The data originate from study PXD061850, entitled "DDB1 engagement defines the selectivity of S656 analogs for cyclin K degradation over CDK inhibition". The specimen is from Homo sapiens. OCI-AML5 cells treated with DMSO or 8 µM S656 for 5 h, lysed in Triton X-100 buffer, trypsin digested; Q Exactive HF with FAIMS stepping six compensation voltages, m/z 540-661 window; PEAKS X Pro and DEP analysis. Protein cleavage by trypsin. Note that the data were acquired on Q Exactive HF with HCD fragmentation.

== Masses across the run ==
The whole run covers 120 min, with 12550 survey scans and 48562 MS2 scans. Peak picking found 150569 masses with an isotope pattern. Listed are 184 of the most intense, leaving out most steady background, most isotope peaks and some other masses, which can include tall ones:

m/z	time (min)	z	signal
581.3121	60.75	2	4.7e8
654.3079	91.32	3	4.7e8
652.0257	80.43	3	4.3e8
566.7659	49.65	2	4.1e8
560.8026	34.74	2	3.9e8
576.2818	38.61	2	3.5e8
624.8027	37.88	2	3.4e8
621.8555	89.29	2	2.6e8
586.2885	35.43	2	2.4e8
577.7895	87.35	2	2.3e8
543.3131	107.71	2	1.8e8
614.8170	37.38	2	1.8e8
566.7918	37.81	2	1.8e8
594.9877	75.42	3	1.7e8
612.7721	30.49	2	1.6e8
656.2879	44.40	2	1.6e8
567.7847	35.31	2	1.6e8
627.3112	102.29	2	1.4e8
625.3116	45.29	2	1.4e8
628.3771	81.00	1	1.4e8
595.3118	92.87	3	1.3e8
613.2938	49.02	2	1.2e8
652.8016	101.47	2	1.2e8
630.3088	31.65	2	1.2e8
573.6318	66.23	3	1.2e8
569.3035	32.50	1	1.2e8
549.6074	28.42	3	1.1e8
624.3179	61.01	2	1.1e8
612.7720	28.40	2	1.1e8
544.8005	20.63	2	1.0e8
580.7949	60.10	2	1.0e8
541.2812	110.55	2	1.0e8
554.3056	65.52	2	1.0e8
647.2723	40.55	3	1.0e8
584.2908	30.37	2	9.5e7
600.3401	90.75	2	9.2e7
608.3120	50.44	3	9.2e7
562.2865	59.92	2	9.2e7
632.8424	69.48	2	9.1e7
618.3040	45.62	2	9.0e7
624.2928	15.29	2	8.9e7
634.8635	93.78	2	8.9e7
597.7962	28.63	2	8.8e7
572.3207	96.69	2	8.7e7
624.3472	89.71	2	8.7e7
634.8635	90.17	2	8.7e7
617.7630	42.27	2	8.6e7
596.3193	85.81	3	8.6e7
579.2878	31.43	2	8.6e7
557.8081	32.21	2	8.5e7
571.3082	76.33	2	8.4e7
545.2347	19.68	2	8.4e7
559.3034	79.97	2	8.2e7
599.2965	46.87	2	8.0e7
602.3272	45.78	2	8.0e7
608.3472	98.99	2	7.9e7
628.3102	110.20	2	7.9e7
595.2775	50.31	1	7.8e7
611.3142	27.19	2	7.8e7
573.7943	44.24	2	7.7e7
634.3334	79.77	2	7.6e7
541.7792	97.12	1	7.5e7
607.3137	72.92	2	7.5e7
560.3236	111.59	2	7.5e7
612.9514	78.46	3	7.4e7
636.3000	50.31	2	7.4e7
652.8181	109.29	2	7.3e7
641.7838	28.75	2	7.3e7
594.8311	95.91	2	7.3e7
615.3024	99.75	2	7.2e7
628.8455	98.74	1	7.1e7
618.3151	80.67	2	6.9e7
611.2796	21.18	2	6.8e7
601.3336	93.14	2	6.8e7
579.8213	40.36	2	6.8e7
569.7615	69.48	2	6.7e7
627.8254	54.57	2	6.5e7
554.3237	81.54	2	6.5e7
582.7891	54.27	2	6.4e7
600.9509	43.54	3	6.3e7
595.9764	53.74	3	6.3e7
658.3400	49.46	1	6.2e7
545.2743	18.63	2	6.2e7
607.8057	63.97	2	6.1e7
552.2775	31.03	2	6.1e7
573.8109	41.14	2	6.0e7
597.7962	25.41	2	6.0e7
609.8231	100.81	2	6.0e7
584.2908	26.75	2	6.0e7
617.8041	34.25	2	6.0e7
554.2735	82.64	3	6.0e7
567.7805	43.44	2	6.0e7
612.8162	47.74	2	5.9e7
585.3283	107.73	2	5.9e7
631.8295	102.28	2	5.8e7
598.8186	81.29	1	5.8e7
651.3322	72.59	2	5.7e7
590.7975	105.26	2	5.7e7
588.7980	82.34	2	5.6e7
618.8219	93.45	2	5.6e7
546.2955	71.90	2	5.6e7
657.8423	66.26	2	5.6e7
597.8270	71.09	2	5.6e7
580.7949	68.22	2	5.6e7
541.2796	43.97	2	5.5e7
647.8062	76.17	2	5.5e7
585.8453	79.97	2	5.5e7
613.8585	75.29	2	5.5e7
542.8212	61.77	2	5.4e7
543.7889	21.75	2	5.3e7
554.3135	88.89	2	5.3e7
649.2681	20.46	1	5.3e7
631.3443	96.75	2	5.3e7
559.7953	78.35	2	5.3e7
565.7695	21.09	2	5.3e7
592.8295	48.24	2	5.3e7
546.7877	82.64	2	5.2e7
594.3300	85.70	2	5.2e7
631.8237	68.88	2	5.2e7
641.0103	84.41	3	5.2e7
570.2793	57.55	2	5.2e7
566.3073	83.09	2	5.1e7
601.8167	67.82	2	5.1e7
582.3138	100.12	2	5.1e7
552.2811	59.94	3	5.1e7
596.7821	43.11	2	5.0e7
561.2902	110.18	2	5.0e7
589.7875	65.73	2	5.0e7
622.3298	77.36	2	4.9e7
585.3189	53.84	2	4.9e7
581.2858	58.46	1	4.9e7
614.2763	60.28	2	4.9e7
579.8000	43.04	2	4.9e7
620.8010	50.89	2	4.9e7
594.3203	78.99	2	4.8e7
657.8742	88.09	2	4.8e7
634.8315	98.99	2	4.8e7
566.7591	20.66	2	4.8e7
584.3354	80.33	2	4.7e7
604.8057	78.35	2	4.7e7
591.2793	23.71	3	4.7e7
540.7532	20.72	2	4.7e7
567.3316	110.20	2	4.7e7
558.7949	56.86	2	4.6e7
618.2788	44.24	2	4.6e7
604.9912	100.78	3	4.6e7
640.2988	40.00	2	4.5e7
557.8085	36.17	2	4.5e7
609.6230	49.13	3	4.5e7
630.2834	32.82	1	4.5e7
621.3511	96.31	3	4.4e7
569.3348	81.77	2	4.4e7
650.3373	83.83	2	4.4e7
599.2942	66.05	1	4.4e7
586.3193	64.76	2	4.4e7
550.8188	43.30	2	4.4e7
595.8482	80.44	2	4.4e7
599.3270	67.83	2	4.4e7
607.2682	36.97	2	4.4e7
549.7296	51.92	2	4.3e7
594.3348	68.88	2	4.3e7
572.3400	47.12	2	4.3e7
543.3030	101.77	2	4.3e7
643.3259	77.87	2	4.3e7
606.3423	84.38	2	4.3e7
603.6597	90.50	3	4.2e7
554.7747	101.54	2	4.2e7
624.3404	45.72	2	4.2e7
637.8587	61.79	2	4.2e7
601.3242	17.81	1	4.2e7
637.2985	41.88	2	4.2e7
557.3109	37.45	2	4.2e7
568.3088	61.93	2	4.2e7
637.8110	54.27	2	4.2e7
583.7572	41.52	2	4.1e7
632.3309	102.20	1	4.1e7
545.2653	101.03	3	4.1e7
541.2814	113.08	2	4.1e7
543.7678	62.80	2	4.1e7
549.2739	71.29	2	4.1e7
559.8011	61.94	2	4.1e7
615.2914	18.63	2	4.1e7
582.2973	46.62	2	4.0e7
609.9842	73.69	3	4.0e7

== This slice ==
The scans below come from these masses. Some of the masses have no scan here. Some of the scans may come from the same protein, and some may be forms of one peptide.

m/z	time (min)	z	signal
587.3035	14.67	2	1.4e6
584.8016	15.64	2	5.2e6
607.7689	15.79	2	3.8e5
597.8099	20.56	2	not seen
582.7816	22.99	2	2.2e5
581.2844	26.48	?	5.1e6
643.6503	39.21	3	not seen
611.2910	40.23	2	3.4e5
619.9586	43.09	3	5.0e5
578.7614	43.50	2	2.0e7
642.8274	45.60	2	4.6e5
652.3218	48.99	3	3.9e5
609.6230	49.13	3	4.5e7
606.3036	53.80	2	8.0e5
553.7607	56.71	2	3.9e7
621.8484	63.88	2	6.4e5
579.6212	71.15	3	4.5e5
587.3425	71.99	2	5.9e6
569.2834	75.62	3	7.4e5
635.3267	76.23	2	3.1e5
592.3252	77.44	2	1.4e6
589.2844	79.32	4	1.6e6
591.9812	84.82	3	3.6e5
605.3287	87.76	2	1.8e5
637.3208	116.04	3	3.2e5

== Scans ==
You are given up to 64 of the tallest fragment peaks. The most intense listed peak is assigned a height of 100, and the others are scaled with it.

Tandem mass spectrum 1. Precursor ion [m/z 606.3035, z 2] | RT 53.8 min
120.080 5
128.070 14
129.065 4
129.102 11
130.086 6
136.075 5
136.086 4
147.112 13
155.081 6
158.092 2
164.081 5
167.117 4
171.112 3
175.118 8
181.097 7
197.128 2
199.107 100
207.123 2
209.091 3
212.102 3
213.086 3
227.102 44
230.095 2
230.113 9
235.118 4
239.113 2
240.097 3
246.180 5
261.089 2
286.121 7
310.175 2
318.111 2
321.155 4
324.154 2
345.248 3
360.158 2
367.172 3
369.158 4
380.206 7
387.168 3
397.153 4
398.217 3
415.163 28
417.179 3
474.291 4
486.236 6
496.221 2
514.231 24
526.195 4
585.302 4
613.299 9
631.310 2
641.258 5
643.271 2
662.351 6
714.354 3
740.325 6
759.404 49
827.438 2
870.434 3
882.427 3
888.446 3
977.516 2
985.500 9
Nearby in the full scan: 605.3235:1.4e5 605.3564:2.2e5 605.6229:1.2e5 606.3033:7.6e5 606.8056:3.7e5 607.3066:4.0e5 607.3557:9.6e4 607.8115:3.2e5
Labelled peaks: 147.112 = y1 +K, 246.180 = y2 +V, 345.248 = y3 +V, 474.291 = y4 +E, 662.351 = y6 +GM, 759.404 = y7 +P, 380.206 = y7(2+), 888.446 = y8 +E, 985.500 = y9 +P, 227.102 = b2 +[Delta:H(2)C(2)]-EA, 324.154 = b3 +P, 129.102 = y1-H2O, 130.086 = y1-NH3, 870.434 = y8-H2O, 209.091 = b2-H2O, 128.070 = a1, 199.107 = a2, 155.081 = int(PG), 261.089 = int(ME), 286.121 = int(PGM), 318.111 = int(GME), 360.158 = int(MEV), 415.163 = int(EPGM), 417.179 = int(GMEV), 514.231 = int(PGMEV), 613.299 = int(PGMEVV), 641.258 = int(PEPGME)
Call: [Delta:H(2)C(2)]-EAPEPGMEVVK, probability 85% / something else, probability 15%
Protein: Phosphoribosylformylglycinamidine synthase (PFAS, O15067)

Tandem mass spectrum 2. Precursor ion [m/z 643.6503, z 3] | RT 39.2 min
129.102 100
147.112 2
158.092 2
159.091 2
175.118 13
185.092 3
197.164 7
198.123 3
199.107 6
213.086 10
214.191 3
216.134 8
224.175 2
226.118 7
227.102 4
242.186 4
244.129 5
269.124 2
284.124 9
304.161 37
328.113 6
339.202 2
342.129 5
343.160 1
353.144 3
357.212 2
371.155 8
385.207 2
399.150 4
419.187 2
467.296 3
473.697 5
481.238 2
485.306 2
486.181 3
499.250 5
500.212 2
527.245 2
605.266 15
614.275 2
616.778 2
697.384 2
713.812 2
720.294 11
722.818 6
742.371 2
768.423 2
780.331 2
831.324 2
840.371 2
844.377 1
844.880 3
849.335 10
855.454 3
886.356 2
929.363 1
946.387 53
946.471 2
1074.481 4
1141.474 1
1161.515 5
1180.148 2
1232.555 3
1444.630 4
Labelled peaks: 175.118 = y1 +R, 304.161 = y2 +E, 419.187 = y3 +D, 605.266 = y4 +W, 720.294 = y5 +D, 849.335 = y6 +E, 946.387 = y7 +P, 473.697 = y7(2+), 1074.481 = y8 +K, 1161.515 = y9 +S, 1232.555 = y10 +A, 616.778 = y10(2+), 1444.630 = y12 +PD, 722.818 = y12(2+), 780.331 = y13(2+) +D, 844.377 = y14(2+) +K, 242.186 = b2 +KI, 485.306 = b4 +KD, 697.384 = b6 +PD, 768.423 = b7 +A, 855.454 = b8 +S, 158.092 = y1-NH3, 831.324 = y6-H2O, 929.363 = y7-NH3, 713.812 = y12-H2O(2+), 224.175 = b2-H2O, 467.296 = b4-H2O, 214.191 = a2, 185.092 = int(DP-CO), 198.123 = int(SK-H2O), 199.107 = int(PE-CO), 213.086 = int(DP), 216.134 = int(SK), 227.102 = int(PE), 244.129 = int(KD), 284.124 = int(PDA), 328.113 = int(DPD), 342.129 = int(PED), 357.212 = int(IKD), 371.155 = int(PDAS), 399.150 = int(DPDA), 499.250 = int(PDASK), 159.091 = imm. W
Call: KIKDPDASKPEDWDER, probability 99%
Protein: Calreticulin (CALR, P27797)

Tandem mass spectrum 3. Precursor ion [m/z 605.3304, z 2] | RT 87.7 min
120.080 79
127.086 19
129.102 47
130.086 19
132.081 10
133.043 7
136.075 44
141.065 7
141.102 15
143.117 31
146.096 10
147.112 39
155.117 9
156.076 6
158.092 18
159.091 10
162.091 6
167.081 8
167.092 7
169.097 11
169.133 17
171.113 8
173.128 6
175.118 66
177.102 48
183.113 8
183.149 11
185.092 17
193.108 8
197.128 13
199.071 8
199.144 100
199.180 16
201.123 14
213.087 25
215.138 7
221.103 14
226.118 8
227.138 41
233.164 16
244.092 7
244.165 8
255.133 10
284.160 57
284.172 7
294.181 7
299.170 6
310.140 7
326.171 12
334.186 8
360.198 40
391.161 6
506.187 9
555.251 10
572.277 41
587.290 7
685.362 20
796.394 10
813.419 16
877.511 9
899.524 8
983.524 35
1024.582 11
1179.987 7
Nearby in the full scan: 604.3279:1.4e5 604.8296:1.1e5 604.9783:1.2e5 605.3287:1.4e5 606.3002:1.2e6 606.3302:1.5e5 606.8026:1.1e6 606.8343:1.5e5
Labelled peaks: 175.118 = y1 +R, 360.198 = y3 +GQ, 572.277 = y5 +PD, 685.362 = y6 +L, 813.419 = y7 +Q, 983.524 = y9 +GL, 227.138 = b2 +[Delta:H(2)C(2)]-SL, 284.160 = b3 +G, 158.092 = y1-NH3, 555.251 = y5-NH3, 796.394 = y7-NH3, 199.144 = a2, 299.170 = int(GLQ), 326.171 = int(LPD)
Call: [Delta:H(2)C(2)]-SLGLQLPDGQR, probability 80% / something else, probability 20%
Protein: Phosphoribosylformylglycinamidine synthase (PFAS, O15067), if the peptide is right

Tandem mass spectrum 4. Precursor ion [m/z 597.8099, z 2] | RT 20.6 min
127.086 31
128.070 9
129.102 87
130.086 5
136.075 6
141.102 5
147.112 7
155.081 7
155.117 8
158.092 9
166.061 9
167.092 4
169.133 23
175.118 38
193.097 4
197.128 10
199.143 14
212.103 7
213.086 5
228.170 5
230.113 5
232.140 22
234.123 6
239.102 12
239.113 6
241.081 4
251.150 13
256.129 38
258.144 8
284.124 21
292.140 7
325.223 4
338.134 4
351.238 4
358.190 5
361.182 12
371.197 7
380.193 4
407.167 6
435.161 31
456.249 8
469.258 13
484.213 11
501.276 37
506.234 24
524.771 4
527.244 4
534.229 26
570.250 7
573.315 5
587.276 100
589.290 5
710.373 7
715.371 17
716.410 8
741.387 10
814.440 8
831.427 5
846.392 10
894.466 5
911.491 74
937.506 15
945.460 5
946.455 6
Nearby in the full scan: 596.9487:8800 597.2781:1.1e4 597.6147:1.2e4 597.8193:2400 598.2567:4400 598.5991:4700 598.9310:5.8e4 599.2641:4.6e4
Labelled peaks: 175.118 = y1 +R, 232.140 = y2 +G, 361.182 = y3 +E, 587.276 = y5 +PE, 715.371 = y6 +K, 358.190 = y6(2+), 814.440 = y7 +V, 911.491 = y8 +P, 456.249 = y8(2+), 155.081 = b1 +[Delta:H(2)C(2)]-Q, 284.124 = b2 +E, 158.092 = y1-NH3, 570.250 = y5-NH3, 894.466 = y8-NH3, 945.460 = b8-H2O, 946.455 = b8-NH3, 127.086 = a1, 256.129 = a2, 589.290 = precursor-NH3(2+), 169.133 = int(PV-CO), 197.128 = int(PV), 228.170 = int(VK), 325.223 = int(PVK)
Call: [Delta:H(2)C(2)]-QEPVKPEEGR, probability 90%
Protein: Transforming protein RhoA (RHOA, P61586)

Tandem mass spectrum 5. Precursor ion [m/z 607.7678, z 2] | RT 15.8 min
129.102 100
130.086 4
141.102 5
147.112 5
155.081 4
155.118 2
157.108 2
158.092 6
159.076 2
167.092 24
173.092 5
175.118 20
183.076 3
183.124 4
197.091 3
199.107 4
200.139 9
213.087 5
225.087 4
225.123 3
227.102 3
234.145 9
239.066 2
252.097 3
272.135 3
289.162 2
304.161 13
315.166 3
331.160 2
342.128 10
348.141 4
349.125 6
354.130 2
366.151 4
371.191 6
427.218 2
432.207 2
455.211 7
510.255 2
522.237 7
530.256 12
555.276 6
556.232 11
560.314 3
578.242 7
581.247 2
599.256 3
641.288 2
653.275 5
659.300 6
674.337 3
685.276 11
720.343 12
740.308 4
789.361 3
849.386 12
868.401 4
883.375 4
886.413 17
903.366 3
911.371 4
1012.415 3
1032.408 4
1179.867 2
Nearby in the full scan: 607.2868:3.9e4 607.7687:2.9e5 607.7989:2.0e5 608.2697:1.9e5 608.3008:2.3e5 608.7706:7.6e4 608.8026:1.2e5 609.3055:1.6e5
Labelled peaks: 175.118 = y1 +R, 304.161 = y2 +E, 530.256 = y4 +PE, 659.300 = y5 +E, 903.366 = y7 +ED, 1032.408 = y8 +E, 183.124 = b1 +[Delta:H(2)C(2)]-R, 556.232 = b4 +EED, 685.276 = b5 +E, 911.371 = b7 +PE, 157.108 = y1-H2O, 158.092 = y1-NH3, 641.288 = y5-H2O, 883.375 = a7, 599.256 = precursor-NH3(2+), 342.128 = int(DEP)
Call: [Delta:H(2)C(2)]-REEDEPEER, probability 85% / something else, probability 15%
Protein: Heterogeneous nuclear ribonucleoprotein U-like protein 2 (HNRNPUL2, Q1KMD3)

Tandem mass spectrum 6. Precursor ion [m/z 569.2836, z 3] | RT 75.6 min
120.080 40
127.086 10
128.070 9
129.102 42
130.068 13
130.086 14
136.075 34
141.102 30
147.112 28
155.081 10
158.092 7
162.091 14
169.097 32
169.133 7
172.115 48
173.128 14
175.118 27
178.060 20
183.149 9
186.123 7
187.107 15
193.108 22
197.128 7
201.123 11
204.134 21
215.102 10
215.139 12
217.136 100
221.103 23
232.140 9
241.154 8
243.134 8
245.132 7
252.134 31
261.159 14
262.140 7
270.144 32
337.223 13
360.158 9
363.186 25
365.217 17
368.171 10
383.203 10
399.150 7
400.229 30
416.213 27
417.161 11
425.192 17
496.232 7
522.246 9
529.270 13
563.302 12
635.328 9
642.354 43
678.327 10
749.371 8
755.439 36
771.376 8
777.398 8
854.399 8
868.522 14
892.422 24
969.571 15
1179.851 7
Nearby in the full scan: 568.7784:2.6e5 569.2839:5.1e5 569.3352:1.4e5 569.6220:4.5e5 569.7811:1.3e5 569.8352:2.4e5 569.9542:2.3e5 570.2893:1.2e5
Labelled peaks: 147.112 = y1 +K, 204.134 = y2 +G, 416.213 = y4 +PD, 771.376 = y7 +AFH, 221.103 = b2 +[Delta:H(2)C(2)]-GH, 368.171 = b3 +F, 425.192 = b4 +G, 522.246 = b5 +P, 635.328 = b6 +I, 749.371 = b7 +N, 129.102 = y1-H2O, 130.086 = y1-NH3, 186.123 = y2-H2O, 187.107 = y2-NH3, 193.108 = a2, 120.080 = imm. F
Call: [Delta:H(2)C(2)]-GHFGPINSVAFHPDGK, probability 85% / something else, probability 15%
Protein: Eukaryotic translation initiation factor 3 subunit I (EIF3I, Q13347)

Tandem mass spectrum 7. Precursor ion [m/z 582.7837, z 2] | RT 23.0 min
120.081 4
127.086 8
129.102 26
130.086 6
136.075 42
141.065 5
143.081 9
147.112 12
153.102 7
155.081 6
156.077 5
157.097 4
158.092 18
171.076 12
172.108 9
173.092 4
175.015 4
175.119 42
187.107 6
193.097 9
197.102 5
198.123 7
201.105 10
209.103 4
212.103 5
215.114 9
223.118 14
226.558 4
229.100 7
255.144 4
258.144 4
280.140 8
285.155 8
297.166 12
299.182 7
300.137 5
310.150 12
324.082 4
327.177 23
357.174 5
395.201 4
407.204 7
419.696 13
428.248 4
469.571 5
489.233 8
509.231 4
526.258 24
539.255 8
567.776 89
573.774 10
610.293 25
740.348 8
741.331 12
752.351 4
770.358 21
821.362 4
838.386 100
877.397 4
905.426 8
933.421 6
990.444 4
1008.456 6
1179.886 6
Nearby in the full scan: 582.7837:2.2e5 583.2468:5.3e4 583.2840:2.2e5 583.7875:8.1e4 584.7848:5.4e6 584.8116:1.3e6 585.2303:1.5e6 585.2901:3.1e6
Labelled peaks: 175.119 = y1 +R, 395.201 = y3 +YG, 539.255 = y5 +SG, 610.293 = y6 +A, 741.331 = y7 +M, 838.386 = y8 +P, 419.696 = y8(2+), 526.258 = y10(2+) +GR, 171.076 = b2 +[Delta:H(2)C(2)]-SG, 327.177 = b3 +R, 357.174 = b7(2+), 770.358 = b8 +G, 933.421 = b9 +Y, 990.444 = b10 +G, 158.092 = y1-NH3, 215.114 = y2-NH3, 821.362 = y8-NH3, 489.233 = y9-NH3(2+), 310.150 = b3-NH3, 407.204 = b4-NH3, 752.351 = b8-H2O, 143.081 = a2, 299.182 = a3, 905.426 = a9, 573.774 = precursor-H2O(2+), 201.105 = int(PM-CO), 229.100 = int(PM), 300.137 = int(PMA), 136.075 = imm. Y
Call: [Delta:H(2)C(2)]-SGRPMASGYGR, probability 90%
Protein: A-kinase anchor protein 8-like (AKAP8L, Q9ULX6)

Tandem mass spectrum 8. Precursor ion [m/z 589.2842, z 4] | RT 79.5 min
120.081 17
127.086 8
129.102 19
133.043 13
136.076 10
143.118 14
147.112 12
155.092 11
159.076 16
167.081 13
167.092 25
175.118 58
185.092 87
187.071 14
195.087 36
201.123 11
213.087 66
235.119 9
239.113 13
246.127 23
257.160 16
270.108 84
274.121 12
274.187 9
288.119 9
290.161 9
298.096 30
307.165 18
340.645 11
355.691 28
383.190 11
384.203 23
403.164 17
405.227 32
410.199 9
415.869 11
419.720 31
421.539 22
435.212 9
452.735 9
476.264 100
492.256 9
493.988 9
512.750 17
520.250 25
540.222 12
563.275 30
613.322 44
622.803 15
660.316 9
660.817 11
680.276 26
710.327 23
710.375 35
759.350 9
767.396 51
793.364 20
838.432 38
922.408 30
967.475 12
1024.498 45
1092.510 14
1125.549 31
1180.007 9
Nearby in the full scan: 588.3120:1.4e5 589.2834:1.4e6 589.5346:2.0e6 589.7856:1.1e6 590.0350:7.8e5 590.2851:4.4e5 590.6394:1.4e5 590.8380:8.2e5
Labelled peaks: 175.118 = y1 +R, 274.187 = y2 +V, 405.227 = y3 +M, 476.264 = y4 +A, 613.322 = y5 +H, 307.165 = y5(2+), 710.375 = y6 +P, 355.691 = y6(2+), 767.396 = y7 +G, 384.203 = y7(2+), 838.432 = y8 +A, 419.720 = y8(2+), 967.475 = y9 +E, 1024.498 = y10 +G, 512.750 = y10(2+), 1125.549 = y11 +T, 563.275 = y11(2+), 421.539 = y12(3+) +H, 660.316 = y13(2+) +G, 213.087 = b2 +[Delta:H(2)C(2)]-DA, 270.108 = b3 +G, 383.190 = b4 +L, 520.250 = b5 +H, 680.276 = b6 +C[Carbamidomethyl], 340.645 = b6(2+), 793.364 = b7 +L, 922.408 = b8 +E, 1092.510 = b10 +LG, 257.160 = y2-NH3, 622.803 = y12-H2O(2+), 185.092 = a2, 492.256 = a5, 159.076 = int(TG), 167.092 = int(GH-CO), 187.071 = int(GE), 195.087 = int(GH), 235.119 = int(PH), 239.113 = int(HT), 246.127 = int(C[Carbamidomethyl]L-CO), 274.121 = int(C[Carbamidomethyl]L), 288.119 = int(TGE), 298.096 = int(HC[Carbamidomethyl]), 403.164 = int(C[Carbamidomethyl]LE), 540.222 = int(HC[Carbamidomethyl]LE), 133.043 = imm. C(cam), 660.817 = y13(2+) 13C
Call: [Delta:H(2)C(2)]-DAGLHC[Carbamidomethyl]LELGHTGEAGPHAMVR, probability 90%
Protein: Phosphoribosylformylglycinamidine synthase (PFAS, O15067)

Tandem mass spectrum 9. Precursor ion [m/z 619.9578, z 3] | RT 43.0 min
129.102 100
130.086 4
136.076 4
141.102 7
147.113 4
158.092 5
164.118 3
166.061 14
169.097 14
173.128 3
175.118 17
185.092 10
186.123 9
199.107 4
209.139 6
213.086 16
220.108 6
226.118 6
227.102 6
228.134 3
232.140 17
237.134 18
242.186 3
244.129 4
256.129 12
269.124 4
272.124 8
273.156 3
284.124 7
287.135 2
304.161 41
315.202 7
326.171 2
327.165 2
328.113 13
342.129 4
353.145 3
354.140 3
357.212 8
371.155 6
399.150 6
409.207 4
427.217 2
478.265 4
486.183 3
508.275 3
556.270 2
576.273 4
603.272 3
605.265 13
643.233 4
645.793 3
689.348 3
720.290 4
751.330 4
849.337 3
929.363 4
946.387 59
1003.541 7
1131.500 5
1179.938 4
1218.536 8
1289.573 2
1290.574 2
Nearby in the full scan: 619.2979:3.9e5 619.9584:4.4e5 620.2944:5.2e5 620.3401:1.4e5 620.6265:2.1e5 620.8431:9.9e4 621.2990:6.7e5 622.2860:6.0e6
Compared with scan 2, this peptide measures about 71.08 Da lighter. The peaks in common include that scan's y1, y2, y4, y5, y6 and y7.
Labelled peaks: 175.118 = y1 +R, 304.161 = y2 +E, 605.265 = y4 +WD, 720.290 = y5 +D, 849.337 = y6 +E, 946.387 = y7 +P, 1131.500 = y8 +K[Carbamidomethyl], 1218.536 = y9 +S, 1289.573 = y10 +A, 751.330 = y12(2+) +PD, 242.186 = b2 +IK, 357.212 = b3 +D, 158.092 = y1-NH3, 287.135 = y2-NH3, 929.363 = y7-NH3, 284.124 = int(PDA), 328.113 = int(DPD), 342.129 = int(PED), 371.155 = int(PDAS), 399.150 = int(DPDA), 556.270 = int(PDASK[Carbamidomethyl]), 643.233 = int(PEDWD), 1290.574 = y10 13C
Call: IKDPDASK[Carbamidomethyl]PEDWDER, probability 90%
Protein: Calreticulin (CALR, P27797)

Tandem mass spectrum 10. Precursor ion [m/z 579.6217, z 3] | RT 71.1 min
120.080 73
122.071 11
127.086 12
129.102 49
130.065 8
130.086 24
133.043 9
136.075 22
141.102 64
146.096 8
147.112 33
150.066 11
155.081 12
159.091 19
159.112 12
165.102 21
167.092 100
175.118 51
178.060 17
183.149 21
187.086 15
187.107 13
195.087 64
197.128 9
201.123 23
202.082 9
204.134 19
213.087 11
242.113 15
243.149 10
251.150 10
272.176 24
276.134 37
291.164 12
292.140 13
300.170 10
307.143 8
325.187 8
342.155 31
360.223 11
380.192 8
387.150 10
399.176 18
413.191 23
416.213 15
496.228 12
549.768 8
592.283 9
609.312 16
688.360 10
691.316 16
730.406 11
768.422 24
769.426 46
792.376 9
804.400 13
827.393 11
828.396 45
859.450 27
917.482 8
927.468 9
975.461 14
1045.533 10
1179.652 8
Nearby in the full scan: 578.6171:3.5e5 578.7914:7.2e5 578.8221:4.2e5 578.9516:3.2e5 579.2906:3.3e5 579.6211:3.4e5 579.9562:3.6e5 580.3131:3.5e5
Compared with scan 6, this peptide measures about 31.01 Da heavier. Shared peaks include that scan's y1, y2 and y4. Shifted by that mass: that scan's b3 to 399.176 (b4 here).
Labelled peaks: 147.112 = y1 +K, 204.134 = y2 +G, 416.213 = y4 +PD, 828.396 = y7 +AFH[Carbamidomethyl], 927.468 = y8 +V, 195.087 = b2 +GH, 342.155 = b3 +F, 399.176 = b4 +G, 496.228 = b5 +P, 609.312 = b6 +I, 129.102 = y1-H2O, 130.086 = y1-NH3, 187.107 = y2-NH3, 592.283 = y5-H2O, 792.376 = b8-H2O, 167.092 = a2, 325.187 = int(PIN), 413.191 = int(AFH[Carbamidomethyl]), 120.080 = imm. F
Call: GHFGPINSVAFH[Carbamidomethyl]PDGK, probability 75% / something else, probability 25%
Protein: Eukaryotic translation initiation factor 3 subunit I (EIF3I, Q13347), if the peptide is right

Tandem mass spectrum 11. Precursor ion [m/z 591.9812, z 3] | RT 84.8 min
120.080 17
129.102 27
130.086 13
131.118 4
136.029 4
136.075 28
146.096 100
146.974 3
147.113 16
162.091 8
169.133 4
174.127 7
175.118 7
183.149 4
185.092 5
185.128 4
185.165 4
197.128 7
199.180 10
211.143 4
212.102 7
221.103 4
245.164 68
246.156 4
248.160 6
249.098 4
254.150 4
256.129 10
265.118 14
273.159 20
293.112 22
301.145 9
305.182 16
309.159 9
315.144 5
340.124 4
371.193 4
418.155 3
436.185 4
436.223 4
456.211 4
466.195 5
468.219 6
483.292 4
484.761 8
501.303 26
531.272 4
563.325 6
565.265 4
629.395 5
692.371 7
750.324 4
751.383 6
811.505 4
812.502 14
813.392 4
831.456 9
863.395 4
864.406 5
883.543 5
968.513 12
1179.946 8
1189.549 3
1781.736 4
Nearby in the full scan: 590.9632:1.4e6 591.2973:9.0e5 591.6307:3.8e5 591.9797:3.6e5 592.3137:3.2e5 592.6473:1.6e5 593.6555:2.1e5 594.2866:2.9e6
Labelled peaks: 147.113 = y1 +K, 248.160 = y2 +T, 305.182 = y3 +G, 501.303 = y5 +PV, 629.395 = y6 +K, 831.456 = y8 +SD, 968.513 = y9 +H, 484.761 = y9(2+), 751.383 = y13(2+), 273.159 = b2 +[Delta:H(2)C(2)]-VF, 436.223 = b3 +Y, 565.265 = b4 +E, 129.102 = y1-H2O, 130.086 = y1-NH3, 483.292 = y5-H2O, 245.164 = a2, 254.150 = int(PVG), 340.124 = int(HSD), 371.193 = int(ELQ), 468.219 = int(HSDK), 120.080 = imm. F, 136.075 = imm. Y
Call: [Delta:H(2)C(2)]-VFYELQHSDKPVGTK, probability 85% / something else, probability 15%
Protein: Ubiquitin carboxyl-terminal hydrolase 7 (USP7, Q93009)

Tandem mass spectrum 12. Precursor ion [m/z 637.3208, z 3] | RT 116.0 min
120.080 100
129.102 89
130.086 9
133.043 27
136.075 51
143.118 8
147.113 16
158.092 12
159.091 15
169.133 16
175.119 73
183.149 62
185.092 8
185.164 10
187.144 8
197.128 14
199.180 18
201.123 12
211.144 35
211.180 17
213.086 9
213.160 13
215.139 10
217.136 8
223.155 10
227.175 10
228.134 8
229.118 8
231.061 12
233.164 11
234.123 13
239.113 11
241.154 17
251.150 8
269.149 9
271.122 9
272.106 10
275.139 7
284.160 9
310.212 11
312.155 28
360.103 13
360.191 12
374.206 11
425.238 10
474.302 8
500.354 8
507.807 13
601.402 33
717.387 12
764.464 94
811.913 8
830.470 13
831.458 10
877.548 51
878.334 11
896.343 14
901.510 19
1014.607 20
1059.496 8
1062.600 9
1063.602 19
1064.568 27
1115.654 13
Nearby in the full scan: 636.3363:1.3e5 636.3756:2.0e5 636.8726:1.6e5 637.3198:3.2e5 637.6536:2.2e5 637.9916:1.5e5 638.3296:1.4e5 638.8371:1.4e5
Labelled peaks: 175.119 = y1 +R, 500.354 = y4 +LIV, 601.402 = y5 +T, 764.464 = y6 +Y, 877.548 = y7 +L, 1014.607 = y8 +H, 507.807 = y8(2+), 1115.654 = y9 +T, 896.343 = b7, 158.092 = y1-NH3, 271.122 = b2-H2O, 272.106 = b2-NH3, 878.334 = b7-H2O, 133.043 = a1, 185.164 = int(IV-CO), 187.144 = int(TL-CO), 197.128 = int(TL-H2O), 199.180 = int(LI-CO), 213.160 = int(IV), 215.139 = int(TL), 223.155 = int(HL-CO), 227.175 = int(LI), 231.061 = int(DD), 239.113 = int(TH), 251.150 = int(HL), 360.103 = int(DDE), 120.080 = imm. F, 136.075 = imm. Y
Call: C[Carbamidomethyl]KDDEFTHLYTLIVR, probability 98%
Protein: Calreticulin (CALR, P27797)

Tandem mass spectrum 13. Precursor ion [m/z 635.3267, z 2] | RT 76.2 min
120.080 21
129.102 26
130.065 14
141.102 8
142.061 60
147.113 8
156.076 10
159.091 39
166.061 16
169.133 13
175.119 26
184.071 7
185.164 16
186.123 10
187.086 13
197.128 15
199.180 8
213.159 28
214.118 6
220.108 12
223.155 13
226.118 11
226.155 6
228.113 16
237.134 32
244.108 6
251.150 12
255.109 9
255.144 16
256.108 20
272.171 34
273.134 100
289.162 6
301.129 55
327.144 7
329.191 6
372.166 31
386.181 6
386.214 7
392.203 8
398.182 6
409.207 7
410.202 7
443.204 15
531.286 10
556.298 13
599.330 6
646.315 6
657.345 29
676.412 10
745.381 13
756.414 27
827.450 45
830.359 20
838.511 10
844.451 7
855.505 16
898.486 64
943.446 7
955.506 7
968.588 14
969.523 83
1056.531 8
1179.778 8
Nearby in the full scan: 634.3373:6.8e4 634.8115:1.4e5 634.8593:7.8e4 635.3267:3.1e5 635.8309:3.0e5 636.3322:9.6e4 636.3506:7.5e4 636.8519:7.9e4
Labelled peaks: 175.119 = y1 +R, 272.171 = y2 +P, 556.298 = y4 +FH, 657.345 = y5 +T, 756.414 = y6 +V, 827.450 = y7 +A, 898.486 = y8 +A, 969.523 = y9 +A, 301.129 = b2 +[Carbamidomethyl]-GW, 372.166 = b3 +A, 443.204 = b4 +A, 255.144 = y2-NH3, 392.203 = y3-NH3, 273.134 = a2, 214.118 = int(AAA), 386.181 = int(TFH), 120.080 = imm. F, 159.091 = imm. W
Call: [Carbamidomethyl]-GWAAAVTFHPR, probability 70% / something else, probability 30%
Protein: Phosphoribosylformylglycinamidine synthase (PFAS, O15067), if the peptide is right

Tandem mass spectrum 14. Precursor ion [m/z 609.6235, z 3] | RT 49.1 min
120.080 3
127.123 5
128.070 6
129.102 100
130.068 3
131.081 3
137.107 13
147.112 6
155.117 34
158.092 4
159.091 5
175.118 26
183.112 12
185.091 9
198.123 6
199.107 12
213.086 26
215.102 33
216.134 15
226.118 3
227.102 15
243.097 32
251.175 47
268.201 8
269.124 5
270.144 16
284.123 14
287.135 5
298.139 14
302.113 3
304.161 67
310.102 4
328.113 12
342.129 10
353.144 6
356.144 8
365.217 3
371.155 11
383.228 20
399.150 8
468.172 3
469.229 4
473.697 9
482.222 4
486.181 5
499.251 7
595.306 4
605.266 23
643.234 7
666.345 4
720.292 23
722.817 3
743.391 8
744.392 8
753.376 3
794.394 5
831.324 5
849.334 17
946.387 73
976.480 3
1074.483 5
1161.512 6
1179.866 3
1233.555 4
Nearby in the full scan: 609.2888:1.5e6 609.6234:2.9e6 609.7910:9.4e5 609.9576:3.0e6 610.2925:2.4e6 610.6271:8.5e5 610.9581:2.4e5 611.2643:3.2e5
Against scan 9, this peptide measures about 31.00 Da lighter. The peaks in common include that scan's y1, y2, y4, y5, y6 and y7.
Labelled peaks: 175.118 = y1 +R, 304.161 = y2 +E, 605.266 = y4 +WD, 720.292 = y5 +D, 849.334 = y6 +E, 946.387 = y7 +P, 473.697 = y7(2+), 1074.483 = y8 +K, 1161.512 = y9 +S, 722.817 = y12(2+) +PDA, 268.201 = b2 +[Delta:H(2)C(2)]-IK, 383.228 = b3 +D, 595.306 = b5 +PD, 666.345 = b6 +A, 753.376 = b7 +S, 158.092 = y1-NH3, 287.135 = y2-NH3, 831.324 = y6-H2O, 251.175 = b2-NH3, 365.217 = b3-H2O, 183.112 = b3-H2O(2+), 185.091 = int(DP-CO), 198.123 = int(SK-H2O), 199.107 = int(PE-CO), 213.086 = int(DP), 216.134 = int(SK), 227.102 = int(PE), 284.123 = int(PDA), 302.113 = int(DW), 328.113 = int(DPD), 342.129 = int(PED), 371.155 = int(PDAS), 399.150 = int(DPDA), 499.251 = int(PDASK), 643.234 = int(PEDWD), 159.091 = imm. W
Call: [Delta:H(2)C(2)]-IKDPDASKPEDWDER, probability 85% / something else, probability 15%
Protein: Calreticulin (CALR, P27797)

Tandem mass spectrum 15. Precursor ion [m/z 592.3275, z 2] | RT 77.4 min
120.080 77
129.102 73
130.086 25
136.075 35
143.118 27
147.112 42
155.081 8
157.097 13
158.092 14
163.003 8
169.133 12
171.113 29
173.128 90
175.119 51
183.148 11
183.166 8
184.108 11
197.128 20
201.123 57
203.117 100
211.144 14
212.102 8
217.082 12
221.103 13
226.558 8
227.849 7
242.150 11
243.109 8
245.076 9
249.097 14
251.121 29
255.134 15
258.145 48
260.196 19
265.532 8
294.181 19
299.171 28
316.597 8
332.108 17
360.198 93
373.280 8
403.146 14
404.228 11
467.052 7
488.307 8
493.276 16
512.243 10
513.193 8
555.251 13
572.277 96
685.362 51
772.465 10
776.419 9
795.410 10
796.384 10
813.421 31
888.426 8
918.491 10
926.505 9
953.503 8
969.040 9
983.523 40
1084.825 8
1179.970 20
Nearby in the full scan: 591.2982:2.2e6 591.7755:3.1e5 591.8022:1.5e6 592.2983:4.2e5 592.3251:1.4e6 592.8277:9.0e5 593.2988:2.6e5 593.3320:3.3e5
Labelled peaks: 175.119 = y1 +R, 360.198 = y3 +GQ, 572.277 = y5 +PD, 685.362 = y6 +L, 813.421 = y7 +Q, 926.505 = y8 +L, 983.523 = y9 +G, 201.123 = b2 +SL, 258.145 = b3 +G, 158.092 = y1-NH3, 555.251 = y5-NH3, 795.410 = y7-H2O, 173.128 = a2, 143.118 = int(LG-CO), 171.113 = int(LG), 183.148 = int(LP-CO), 211.144 = int(LP), 242.150 = int(LQ), 299.171 = int(GLQ)
Call: SLGLQLPDGQR, probability 99%
Protein: Phosphoribosylformylglycinamidine synthase (PFAS, O15067)

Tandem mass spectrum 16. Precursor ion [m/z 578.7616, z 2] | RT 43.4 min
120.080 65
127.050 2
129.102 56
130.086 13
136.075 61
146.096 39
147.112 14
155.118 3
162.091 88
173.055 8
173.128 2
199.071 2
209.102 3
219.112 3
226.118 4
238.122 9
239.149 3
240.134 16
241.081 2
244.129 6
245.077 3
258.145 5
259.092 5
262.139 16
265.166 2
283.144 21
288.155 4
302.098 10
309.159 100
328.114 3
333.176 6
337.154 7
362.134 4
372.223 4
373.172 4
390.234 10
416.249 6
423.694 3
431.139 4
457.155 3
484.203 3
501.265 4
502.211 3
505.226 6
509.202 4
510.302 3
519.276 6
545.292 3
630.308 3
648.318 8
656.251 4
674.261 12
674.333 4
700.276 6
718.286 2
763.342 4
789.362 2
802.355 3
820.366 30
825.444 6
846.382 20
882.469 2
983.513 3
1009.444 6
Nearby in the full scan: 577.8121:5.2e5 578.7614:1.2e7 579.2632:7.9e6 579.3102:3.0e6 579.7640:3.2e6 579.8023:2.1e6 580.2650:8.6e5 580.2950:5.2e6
Labelled peaks: none
Call: not identified

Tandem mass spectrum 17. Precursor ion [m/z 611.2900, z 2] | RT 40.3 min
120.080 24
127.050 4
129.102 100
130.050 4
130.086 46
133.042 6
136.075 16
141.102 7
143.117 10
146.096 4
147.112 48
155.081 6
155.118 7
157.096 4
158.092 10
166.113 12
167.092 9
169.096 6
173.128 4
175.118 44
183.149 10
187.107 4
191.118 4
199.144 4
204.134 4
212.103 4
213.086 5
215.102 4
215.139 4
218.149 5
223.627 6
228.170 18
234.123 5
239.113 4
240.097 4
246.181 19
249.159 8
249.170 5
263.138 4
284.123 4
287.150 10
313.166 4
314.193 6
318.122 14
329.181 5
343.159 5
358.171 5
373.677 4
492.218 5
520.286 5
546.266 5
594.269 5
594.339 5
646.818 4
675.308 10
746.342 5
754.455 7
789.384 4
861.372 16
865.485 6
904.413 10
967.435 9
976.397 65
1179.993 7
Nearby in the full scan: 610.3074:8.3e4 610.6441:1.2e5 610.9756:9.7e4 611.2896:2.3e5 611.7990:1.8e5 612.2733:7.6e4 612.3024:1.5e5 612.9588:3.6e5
Labelled peaks: 147.112 = y1 +K, 246.181 = y2 +V, 546.266 = b4, 675.308 = b5 +E, 746.342 = b6 +A, 373.677 = b6(2+), 861.372 = b7 +D, 976.397 = b8 +D, 129.102 = y1-H2O, 130.086 = y1-NH3, 228.170 = y2-H2O, 313.166 = b2-NH3, 146.096 = a1, 120.080 = imm. F
Call: [Delta:H(2)C(2)]-FRTDEADDVK, probability 70% / something else, probability 30%
Protein: Ribosome quality control complex subunit NEMF (NEMF, O60524), if the peptide is right

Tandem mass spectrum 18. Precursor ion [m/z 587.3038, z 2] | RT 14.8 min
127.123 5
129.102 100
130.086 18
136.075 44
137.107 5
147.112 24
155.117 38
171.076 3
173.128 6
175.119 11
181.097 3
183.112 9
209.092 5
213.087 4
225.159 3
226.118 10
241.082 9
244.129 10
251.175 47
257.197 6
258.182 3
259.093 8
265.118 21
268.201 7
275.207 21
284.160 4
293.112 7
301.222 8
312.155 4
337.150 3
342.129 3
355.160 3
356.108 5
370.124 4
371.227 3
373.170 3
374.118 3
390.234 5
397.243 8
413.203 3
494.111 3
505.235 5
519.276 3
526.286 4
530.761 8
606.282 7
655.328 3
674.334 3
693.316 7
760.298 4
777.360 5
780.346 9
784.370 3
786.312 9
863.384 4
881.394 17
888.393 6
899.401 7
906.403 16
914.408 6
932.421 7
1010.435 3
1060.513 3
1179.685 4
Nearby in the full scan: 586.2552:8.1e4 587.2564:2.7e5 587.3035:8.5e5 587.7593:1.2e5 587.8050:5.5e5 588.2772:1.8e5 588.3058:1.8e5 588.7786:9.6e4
Labelled peaks: none
Call: not identified

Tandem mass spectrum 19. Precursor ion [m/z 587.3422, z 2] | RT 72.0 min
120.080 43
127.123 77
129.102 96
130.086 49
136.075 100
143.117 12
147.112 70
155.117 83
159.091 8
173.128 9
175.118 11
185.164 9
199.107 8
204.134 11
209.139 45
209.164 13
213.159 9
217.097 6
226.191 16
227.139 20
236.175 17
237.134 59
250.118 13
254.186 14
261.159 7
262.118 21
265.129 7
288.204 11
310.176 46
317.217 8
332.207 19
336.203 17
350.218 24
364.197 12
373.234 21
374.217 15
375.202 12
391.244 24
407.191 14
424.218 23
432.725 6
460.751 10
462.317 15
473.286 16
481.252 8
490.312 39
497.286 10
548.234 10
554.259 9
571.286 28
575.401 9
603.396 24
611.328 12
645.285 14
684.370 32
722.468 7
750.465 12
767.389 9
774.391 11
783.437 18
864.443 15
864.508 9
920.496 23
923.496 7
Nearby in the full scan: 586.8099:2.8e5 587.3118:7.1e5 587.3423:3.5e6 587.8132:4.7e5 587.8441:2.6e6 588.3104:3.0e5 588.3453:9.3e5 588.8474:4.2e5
Labelled peaks: 147.112 = y1 +K, 310.176 = y2 +Y, 424.218 = y3 +N, 571.286 = y4 +F, 684.370 = y5 +I, 783.437 = y6 +V, 920.496 = y7 +H, 460.751 = y7(2+), 155.117 = b1 +[Delta:H(2)C(2)]-K, 254.186 = b2 +V, 391.244 = b3 +H, 490.312 = b4 +V, 603.396 = b5 +I, 750.465 = b6 +F, 864.508 = b7 +N, 129.102 = y1-H2O, 130.086 = y1-NH3, 407.191 = y3-NH3, 554.259 = y4-NH3, 236.175 = b2-H2O, 373.234 = b3-H2O, 374.217 = b3-NH3, 473.286 = b4-NH3, 127.123 = a1, 226.191 = a2, 462.317 = a4, 575.401 = a5, 722.468 = a6, 185.164 = int(VI-CO), 209.139 = int(VH-CO), 213.159 = int(VI), 237.134 = int(VH), 261.159 = int(IF), 262.118 = int(FN), 336.203 = int(VHV), 350.218 = int(HVI), 375.202 = int(IFN), 497.286 = int(HVIF), 120.080 = imm. F, 136.075 = imm. Y
Call: [Delta:H(2)C(2)]-KVHVIFNYK, probability 90%
Protein: Calreticulin (CALR, P27797)

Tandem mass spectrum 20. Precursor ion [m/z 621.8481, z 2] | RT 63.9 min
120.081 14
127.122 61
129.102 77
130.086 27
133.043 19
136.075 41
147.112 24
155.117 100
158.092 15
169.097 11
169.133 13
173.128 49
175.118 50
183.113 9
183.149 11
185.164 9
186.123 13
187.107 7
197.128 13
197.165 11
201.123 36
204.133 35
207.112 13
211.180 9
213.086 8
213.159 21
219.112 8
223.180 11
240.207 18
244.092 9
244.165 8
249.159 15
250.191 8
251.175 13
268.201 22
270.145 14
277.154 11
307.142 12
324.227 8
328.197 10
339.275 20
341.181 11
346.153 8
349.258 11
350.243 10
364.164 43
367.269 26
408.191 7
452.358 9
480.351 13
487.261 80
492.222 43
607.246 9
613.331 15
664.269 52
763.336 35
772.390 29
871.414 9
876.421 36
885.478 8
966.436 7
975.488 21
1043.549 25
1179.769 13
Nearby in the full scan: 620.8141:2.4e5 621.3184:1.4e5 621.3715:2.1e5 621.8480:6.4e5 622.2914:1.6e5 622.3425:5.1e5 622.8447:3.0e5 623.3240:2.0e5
Labelled peaks: 147.112 = y1 +K, 204.133 = y2 +G, 364.164 = y3 +C[Carbamidomethyl], 492.222 = y5 +GA, 607.246 = y6 +D, 664.269 = y7 +G, 763.336 = y8 +V, 876.421 = y9 +I, 975.488 = y10 +V, 155.117 = b1 +[Delta:H(2)C(2)]-K, 268.201 = b2 +L, 367.269 = b3 +V, 480.351 = b4 +I, 129.102 = y1-H2O, 130.086 = y1-NH3, 186.123 = y2-H2O, 187.107 = y2-NH3, 346.153 = y3-H2O, 250.191 = b2-H2O, 251.175 = b2-NH3, 349.258 = b3-H2O, 350.243 = b3-NH3, 127.122 = a1, 240.207 = a2, 339.275 = a3, 452.358 = a4, 613.331 = precursor-NH3(2+), 185.164 = int(LV-CO), 213.159 = int(LV), 244.092 = int(DGA), 133.043 = imm. C(cam)
Call: [Delta:H(2)C(2)]-KLVIVGDGAC[Carbamidomethyl]GK, probability 90%
Protein: Transforming protein RhoA (RHOA, P61586) (or a close relative)

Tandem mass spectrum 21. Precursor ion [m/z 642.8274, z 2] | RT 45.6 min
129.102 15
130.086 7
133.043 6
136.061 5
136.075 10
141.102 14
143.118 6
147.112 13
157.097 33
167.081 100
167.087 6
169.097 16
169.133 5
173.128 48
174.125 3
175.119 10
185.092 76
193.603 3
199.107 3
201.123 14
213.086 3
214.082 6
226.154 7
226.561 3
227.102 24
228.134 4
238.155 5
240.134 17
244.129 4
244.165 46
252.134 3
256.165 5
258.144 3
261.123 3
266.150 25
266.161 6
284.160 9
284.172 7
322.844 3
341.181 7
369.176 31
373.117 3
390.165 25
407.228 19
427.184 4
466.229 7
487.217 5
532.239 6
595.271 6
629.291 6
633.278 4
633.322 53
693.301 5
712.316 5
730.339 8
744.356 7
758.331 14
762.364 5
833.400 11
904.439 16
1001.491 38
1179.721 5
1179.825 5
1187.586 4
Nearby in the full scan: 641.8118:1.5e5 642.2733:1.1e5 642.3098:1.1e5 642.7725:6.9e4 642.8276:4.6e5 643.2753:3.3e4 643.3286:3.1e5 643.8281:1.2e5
Labelled peaks: none
Call: not identified

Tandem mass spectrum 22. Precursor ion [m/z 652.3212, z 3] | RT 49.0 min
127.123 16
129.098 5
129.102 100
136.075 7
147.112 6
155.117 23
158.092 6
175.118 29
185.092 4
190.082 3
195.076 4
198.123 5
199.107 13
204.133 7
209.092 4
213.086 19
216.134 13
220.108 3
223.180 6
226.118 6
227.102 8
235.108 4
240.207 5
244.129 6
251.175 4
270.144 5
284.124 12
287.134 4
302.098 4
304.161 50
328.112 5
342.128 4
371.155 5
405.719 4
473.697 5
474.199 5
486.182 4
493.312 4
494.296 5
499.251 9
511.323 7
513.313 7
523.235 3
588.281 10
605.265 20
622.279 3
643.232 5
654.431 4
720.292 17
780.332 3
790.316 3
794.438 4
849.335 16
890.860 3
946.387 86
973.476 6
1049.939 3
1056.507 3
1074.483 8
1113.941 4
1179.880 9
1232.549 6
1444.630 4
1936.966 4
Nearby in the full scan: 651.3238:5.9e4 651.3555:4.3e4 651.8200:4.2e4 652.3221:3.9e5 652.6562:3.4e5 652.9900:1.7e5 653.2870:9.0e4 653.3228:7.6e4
Against scan 2, the neutral mass is about 26.01 Da heavier. Shared peaks include scan 2's y5, y6, y7, y7(2+), y8, y10, y12 and y13(2+). Moved by the same mass: that scan's b4 to 511.323, b7 to 794.438.
Labelled peaks: 175.118 = y1 +R, 304.161 = y2 +E, 605.265 = y4 +WD, 720.292 = y5 +D, 849.335 = y6 +E, 946.387 = y7 +P, 473.697 = y7(2+), 1074.483 = y8 +K, 1232.549 = y10 +AS, 1444.630 = y12 +PD, 780.332 = y13(2+) +D, 155.117 = b1 +[Delta:H(2)C(2)]-K, 511.323 = b4 +IKD, 794.438 = b7 +PDA, 158.092 = y1-NH3, 287.134 = y2-NH3, 251.175 = b2-NH3, 493.312 = b4-H2O, 494.296 = b4-NH3, 127.123 = a1, 240.207 = a2, 185.092 = int(DP-CO), 198.123 = int(SK-H2O), 199.107 = int(PE-CO), 209.092 = int(PE-H2O), 213.086 = int(DP), 216.134 = int(SK), 227.102 = int(PE), 244.129 = int(KD), 284.124 = int(PDA), 328.112 = int(DPD), 342.128 = int(PED), 371.155 = int(PDAS), 499.251 = int(PDASK), 643.232 = int(PEDWD), 474.199 = y7(2+) 13C
Call: [Delta:H(2)C(2)]-KIKDPDASKPEDWDER, probability 85% / something else, probability 15%
Protein: Calreticulin (CALR, P27797)

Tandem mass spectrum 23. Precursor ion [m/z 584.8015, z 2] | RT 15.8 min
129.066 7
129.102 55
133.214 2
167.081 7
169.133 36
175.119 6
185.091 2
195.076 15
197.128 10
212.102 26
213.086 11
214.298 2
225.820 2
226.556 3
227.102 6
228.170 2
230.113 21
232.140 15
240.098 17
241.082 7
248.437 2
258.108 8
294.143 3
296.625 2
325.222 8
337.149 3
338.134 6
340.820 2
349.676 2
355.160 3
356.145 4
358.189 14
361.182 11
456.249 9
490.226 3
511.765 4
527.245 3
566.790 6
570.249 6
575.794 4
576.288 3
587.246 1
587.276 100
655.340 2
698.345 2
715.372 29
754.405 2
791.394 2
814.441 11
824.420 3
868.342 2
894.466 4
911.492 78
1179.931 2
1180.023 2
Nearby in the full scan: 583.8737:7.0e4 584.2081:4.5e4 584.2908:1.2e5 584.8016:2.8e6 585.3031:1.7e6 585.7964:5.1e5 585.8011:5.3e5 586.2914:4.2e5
Against scan 4, the neutral mass is about 26.02 Da lighter. Shared peaks include that scan's y2, y3, y5, y6, y6(2+), y7, y8 and y8(2+). Shifted by that mass: scan 4's b2 to 258.108.
Labelled peaks: 175.119 = y1 +R, 232.140 = y2 +G, 361.182 = y3 +E, 490.226 = y4 +E, 587.276 = y5 +P, 294.143 = y5(2+), 715.372 = y6 +K, 358.189 = y6(2+), 814.441 = y7 +V, 911.492 = y8 +P, 456.249 = y8(2+), 258.108 = b2 +QE, 355.160 = b3 +P, 570.249 = y5-NH3, 698.345 = y6-NH3, 349.676 = y6-NH3(2+), 894.466 = y8-NH3, 511.765 = y9-H2O(2+), 240.098 = b2-H2O, 241.082 = b2-NH3, 337.149 = b3-H2O, 338.134 = b3-NH3, 791.394 = b7-NH3, 230.113 = a2, 575.794 = precursor-H2O(2+), 576.288 = precursor-NH3(2+), 169.133 = int(PV-CO), 197.128 = int(PV), 227.102 = int(EP), 228.170 = int(VK), 325.222 = int(PVK), 356.145 = int(PEE)
Call: QEPVKPEEGR, probability 99%
Protein: Transforming protein RhoA (RHOA, P61586)

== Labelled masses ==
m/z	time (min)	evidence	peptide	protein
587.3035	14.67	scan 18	no label	-
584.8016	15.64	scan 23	QEPVKPEEGR	RHOA
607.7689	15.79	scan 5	[Delta:H(2)C(2)]-REEDEPEER	HNRNPUL2
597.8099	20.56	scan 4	[Delta:H(2)C(2)]-QEPVKPEEGR	RHOA
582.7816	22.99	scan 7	[Delta:H(2)C(2)]-SGRPMASGYGR	AKAP8L
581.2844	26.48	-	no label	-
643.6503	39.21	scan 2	KIKDPDASKPEDWDER	CALR
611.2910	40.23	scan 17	[Delta:H(2)C(2)]-FRTDEADDVK (uncertain)	NEMF, if the peptide is right
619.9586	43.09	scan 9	IKDPDASK[Carbamidomethyl]PEDWDER	CALR
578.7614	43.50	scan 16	no label	-
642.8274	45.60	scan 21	no label	-
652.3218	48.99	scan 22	[Delta:H(2)C(2)]-KIKDPDASKPEDWDER	CALR
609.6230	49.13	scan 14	[Delta:H(2)C(2)]-IKDPDASKPEDWDER	CALR
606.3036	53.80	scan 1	[Delta:H(2)C(2)]-EAPEPGMEVVK	PFAS
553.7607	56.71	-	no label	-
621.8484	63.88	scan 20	[Delta:H(2)C(2)]-KLVIVGDGAC[Carbamidomethyl]GK	RHOA (or a close relative)
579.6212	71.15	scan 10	GHFGPINSVAFH[Carbamidomethyl]PDGK (uncertain)	EIF3I, if the peptide is right
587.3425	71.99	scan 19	[Delta:H(2)C(2)]-KVHVIFNYK	CALR
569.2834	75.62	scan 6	[Delta:H(2)C(2)]-GHFGPINSVAFHPDGK	EIF3I
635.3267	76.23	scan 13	[Carbamidomethyl]-GWAAAVTFHPR (uncertain)	PFAS, if the peptide is right
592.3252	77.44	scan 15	SLGLQLPDGQR	PFAS
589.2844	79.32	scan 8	[Delta:H(2)C(2)]-DAGLHC[Carbamidomethyl]LELGHTGEAGPHAMVR	PFAS
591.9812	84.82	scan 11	[Delta:H(2)C(2)]-VFYELQHSDKPVGTK	USP7
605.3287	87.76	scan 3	[Delta:H(2)C(2)]-SLGLQLPDGQR (uncertain)	PFAS, if the peptide is right
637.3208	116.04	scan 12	C[Carbamidomethyl]KDDEFTHLYTLIVR	CALR

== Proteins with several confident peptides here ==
- Scans 1, 8 and 15: 3 peptides of Phosphoribosylformylglycinamidine synthase (PFAS, O15067). These scans cover residues 407-417, 441-451 and 970-991 of its 1338 residues. Scans 3 and 13 may belong here too.
- Scans 2, 9, 12, 14, 19 and 22: 4 peptides of Calreticulin (CALR, P27797). These scans cover residues 143-151, 163-177 and 207-222 of its 417 residues.
- Scans 4, 20 and 23: 2 peptides of Transforming protein RhoA (RHOA, P61586). These scans cover residues 7-18 and 136-145 of its 193 residues. 1 of the peptides could also come from a close relative.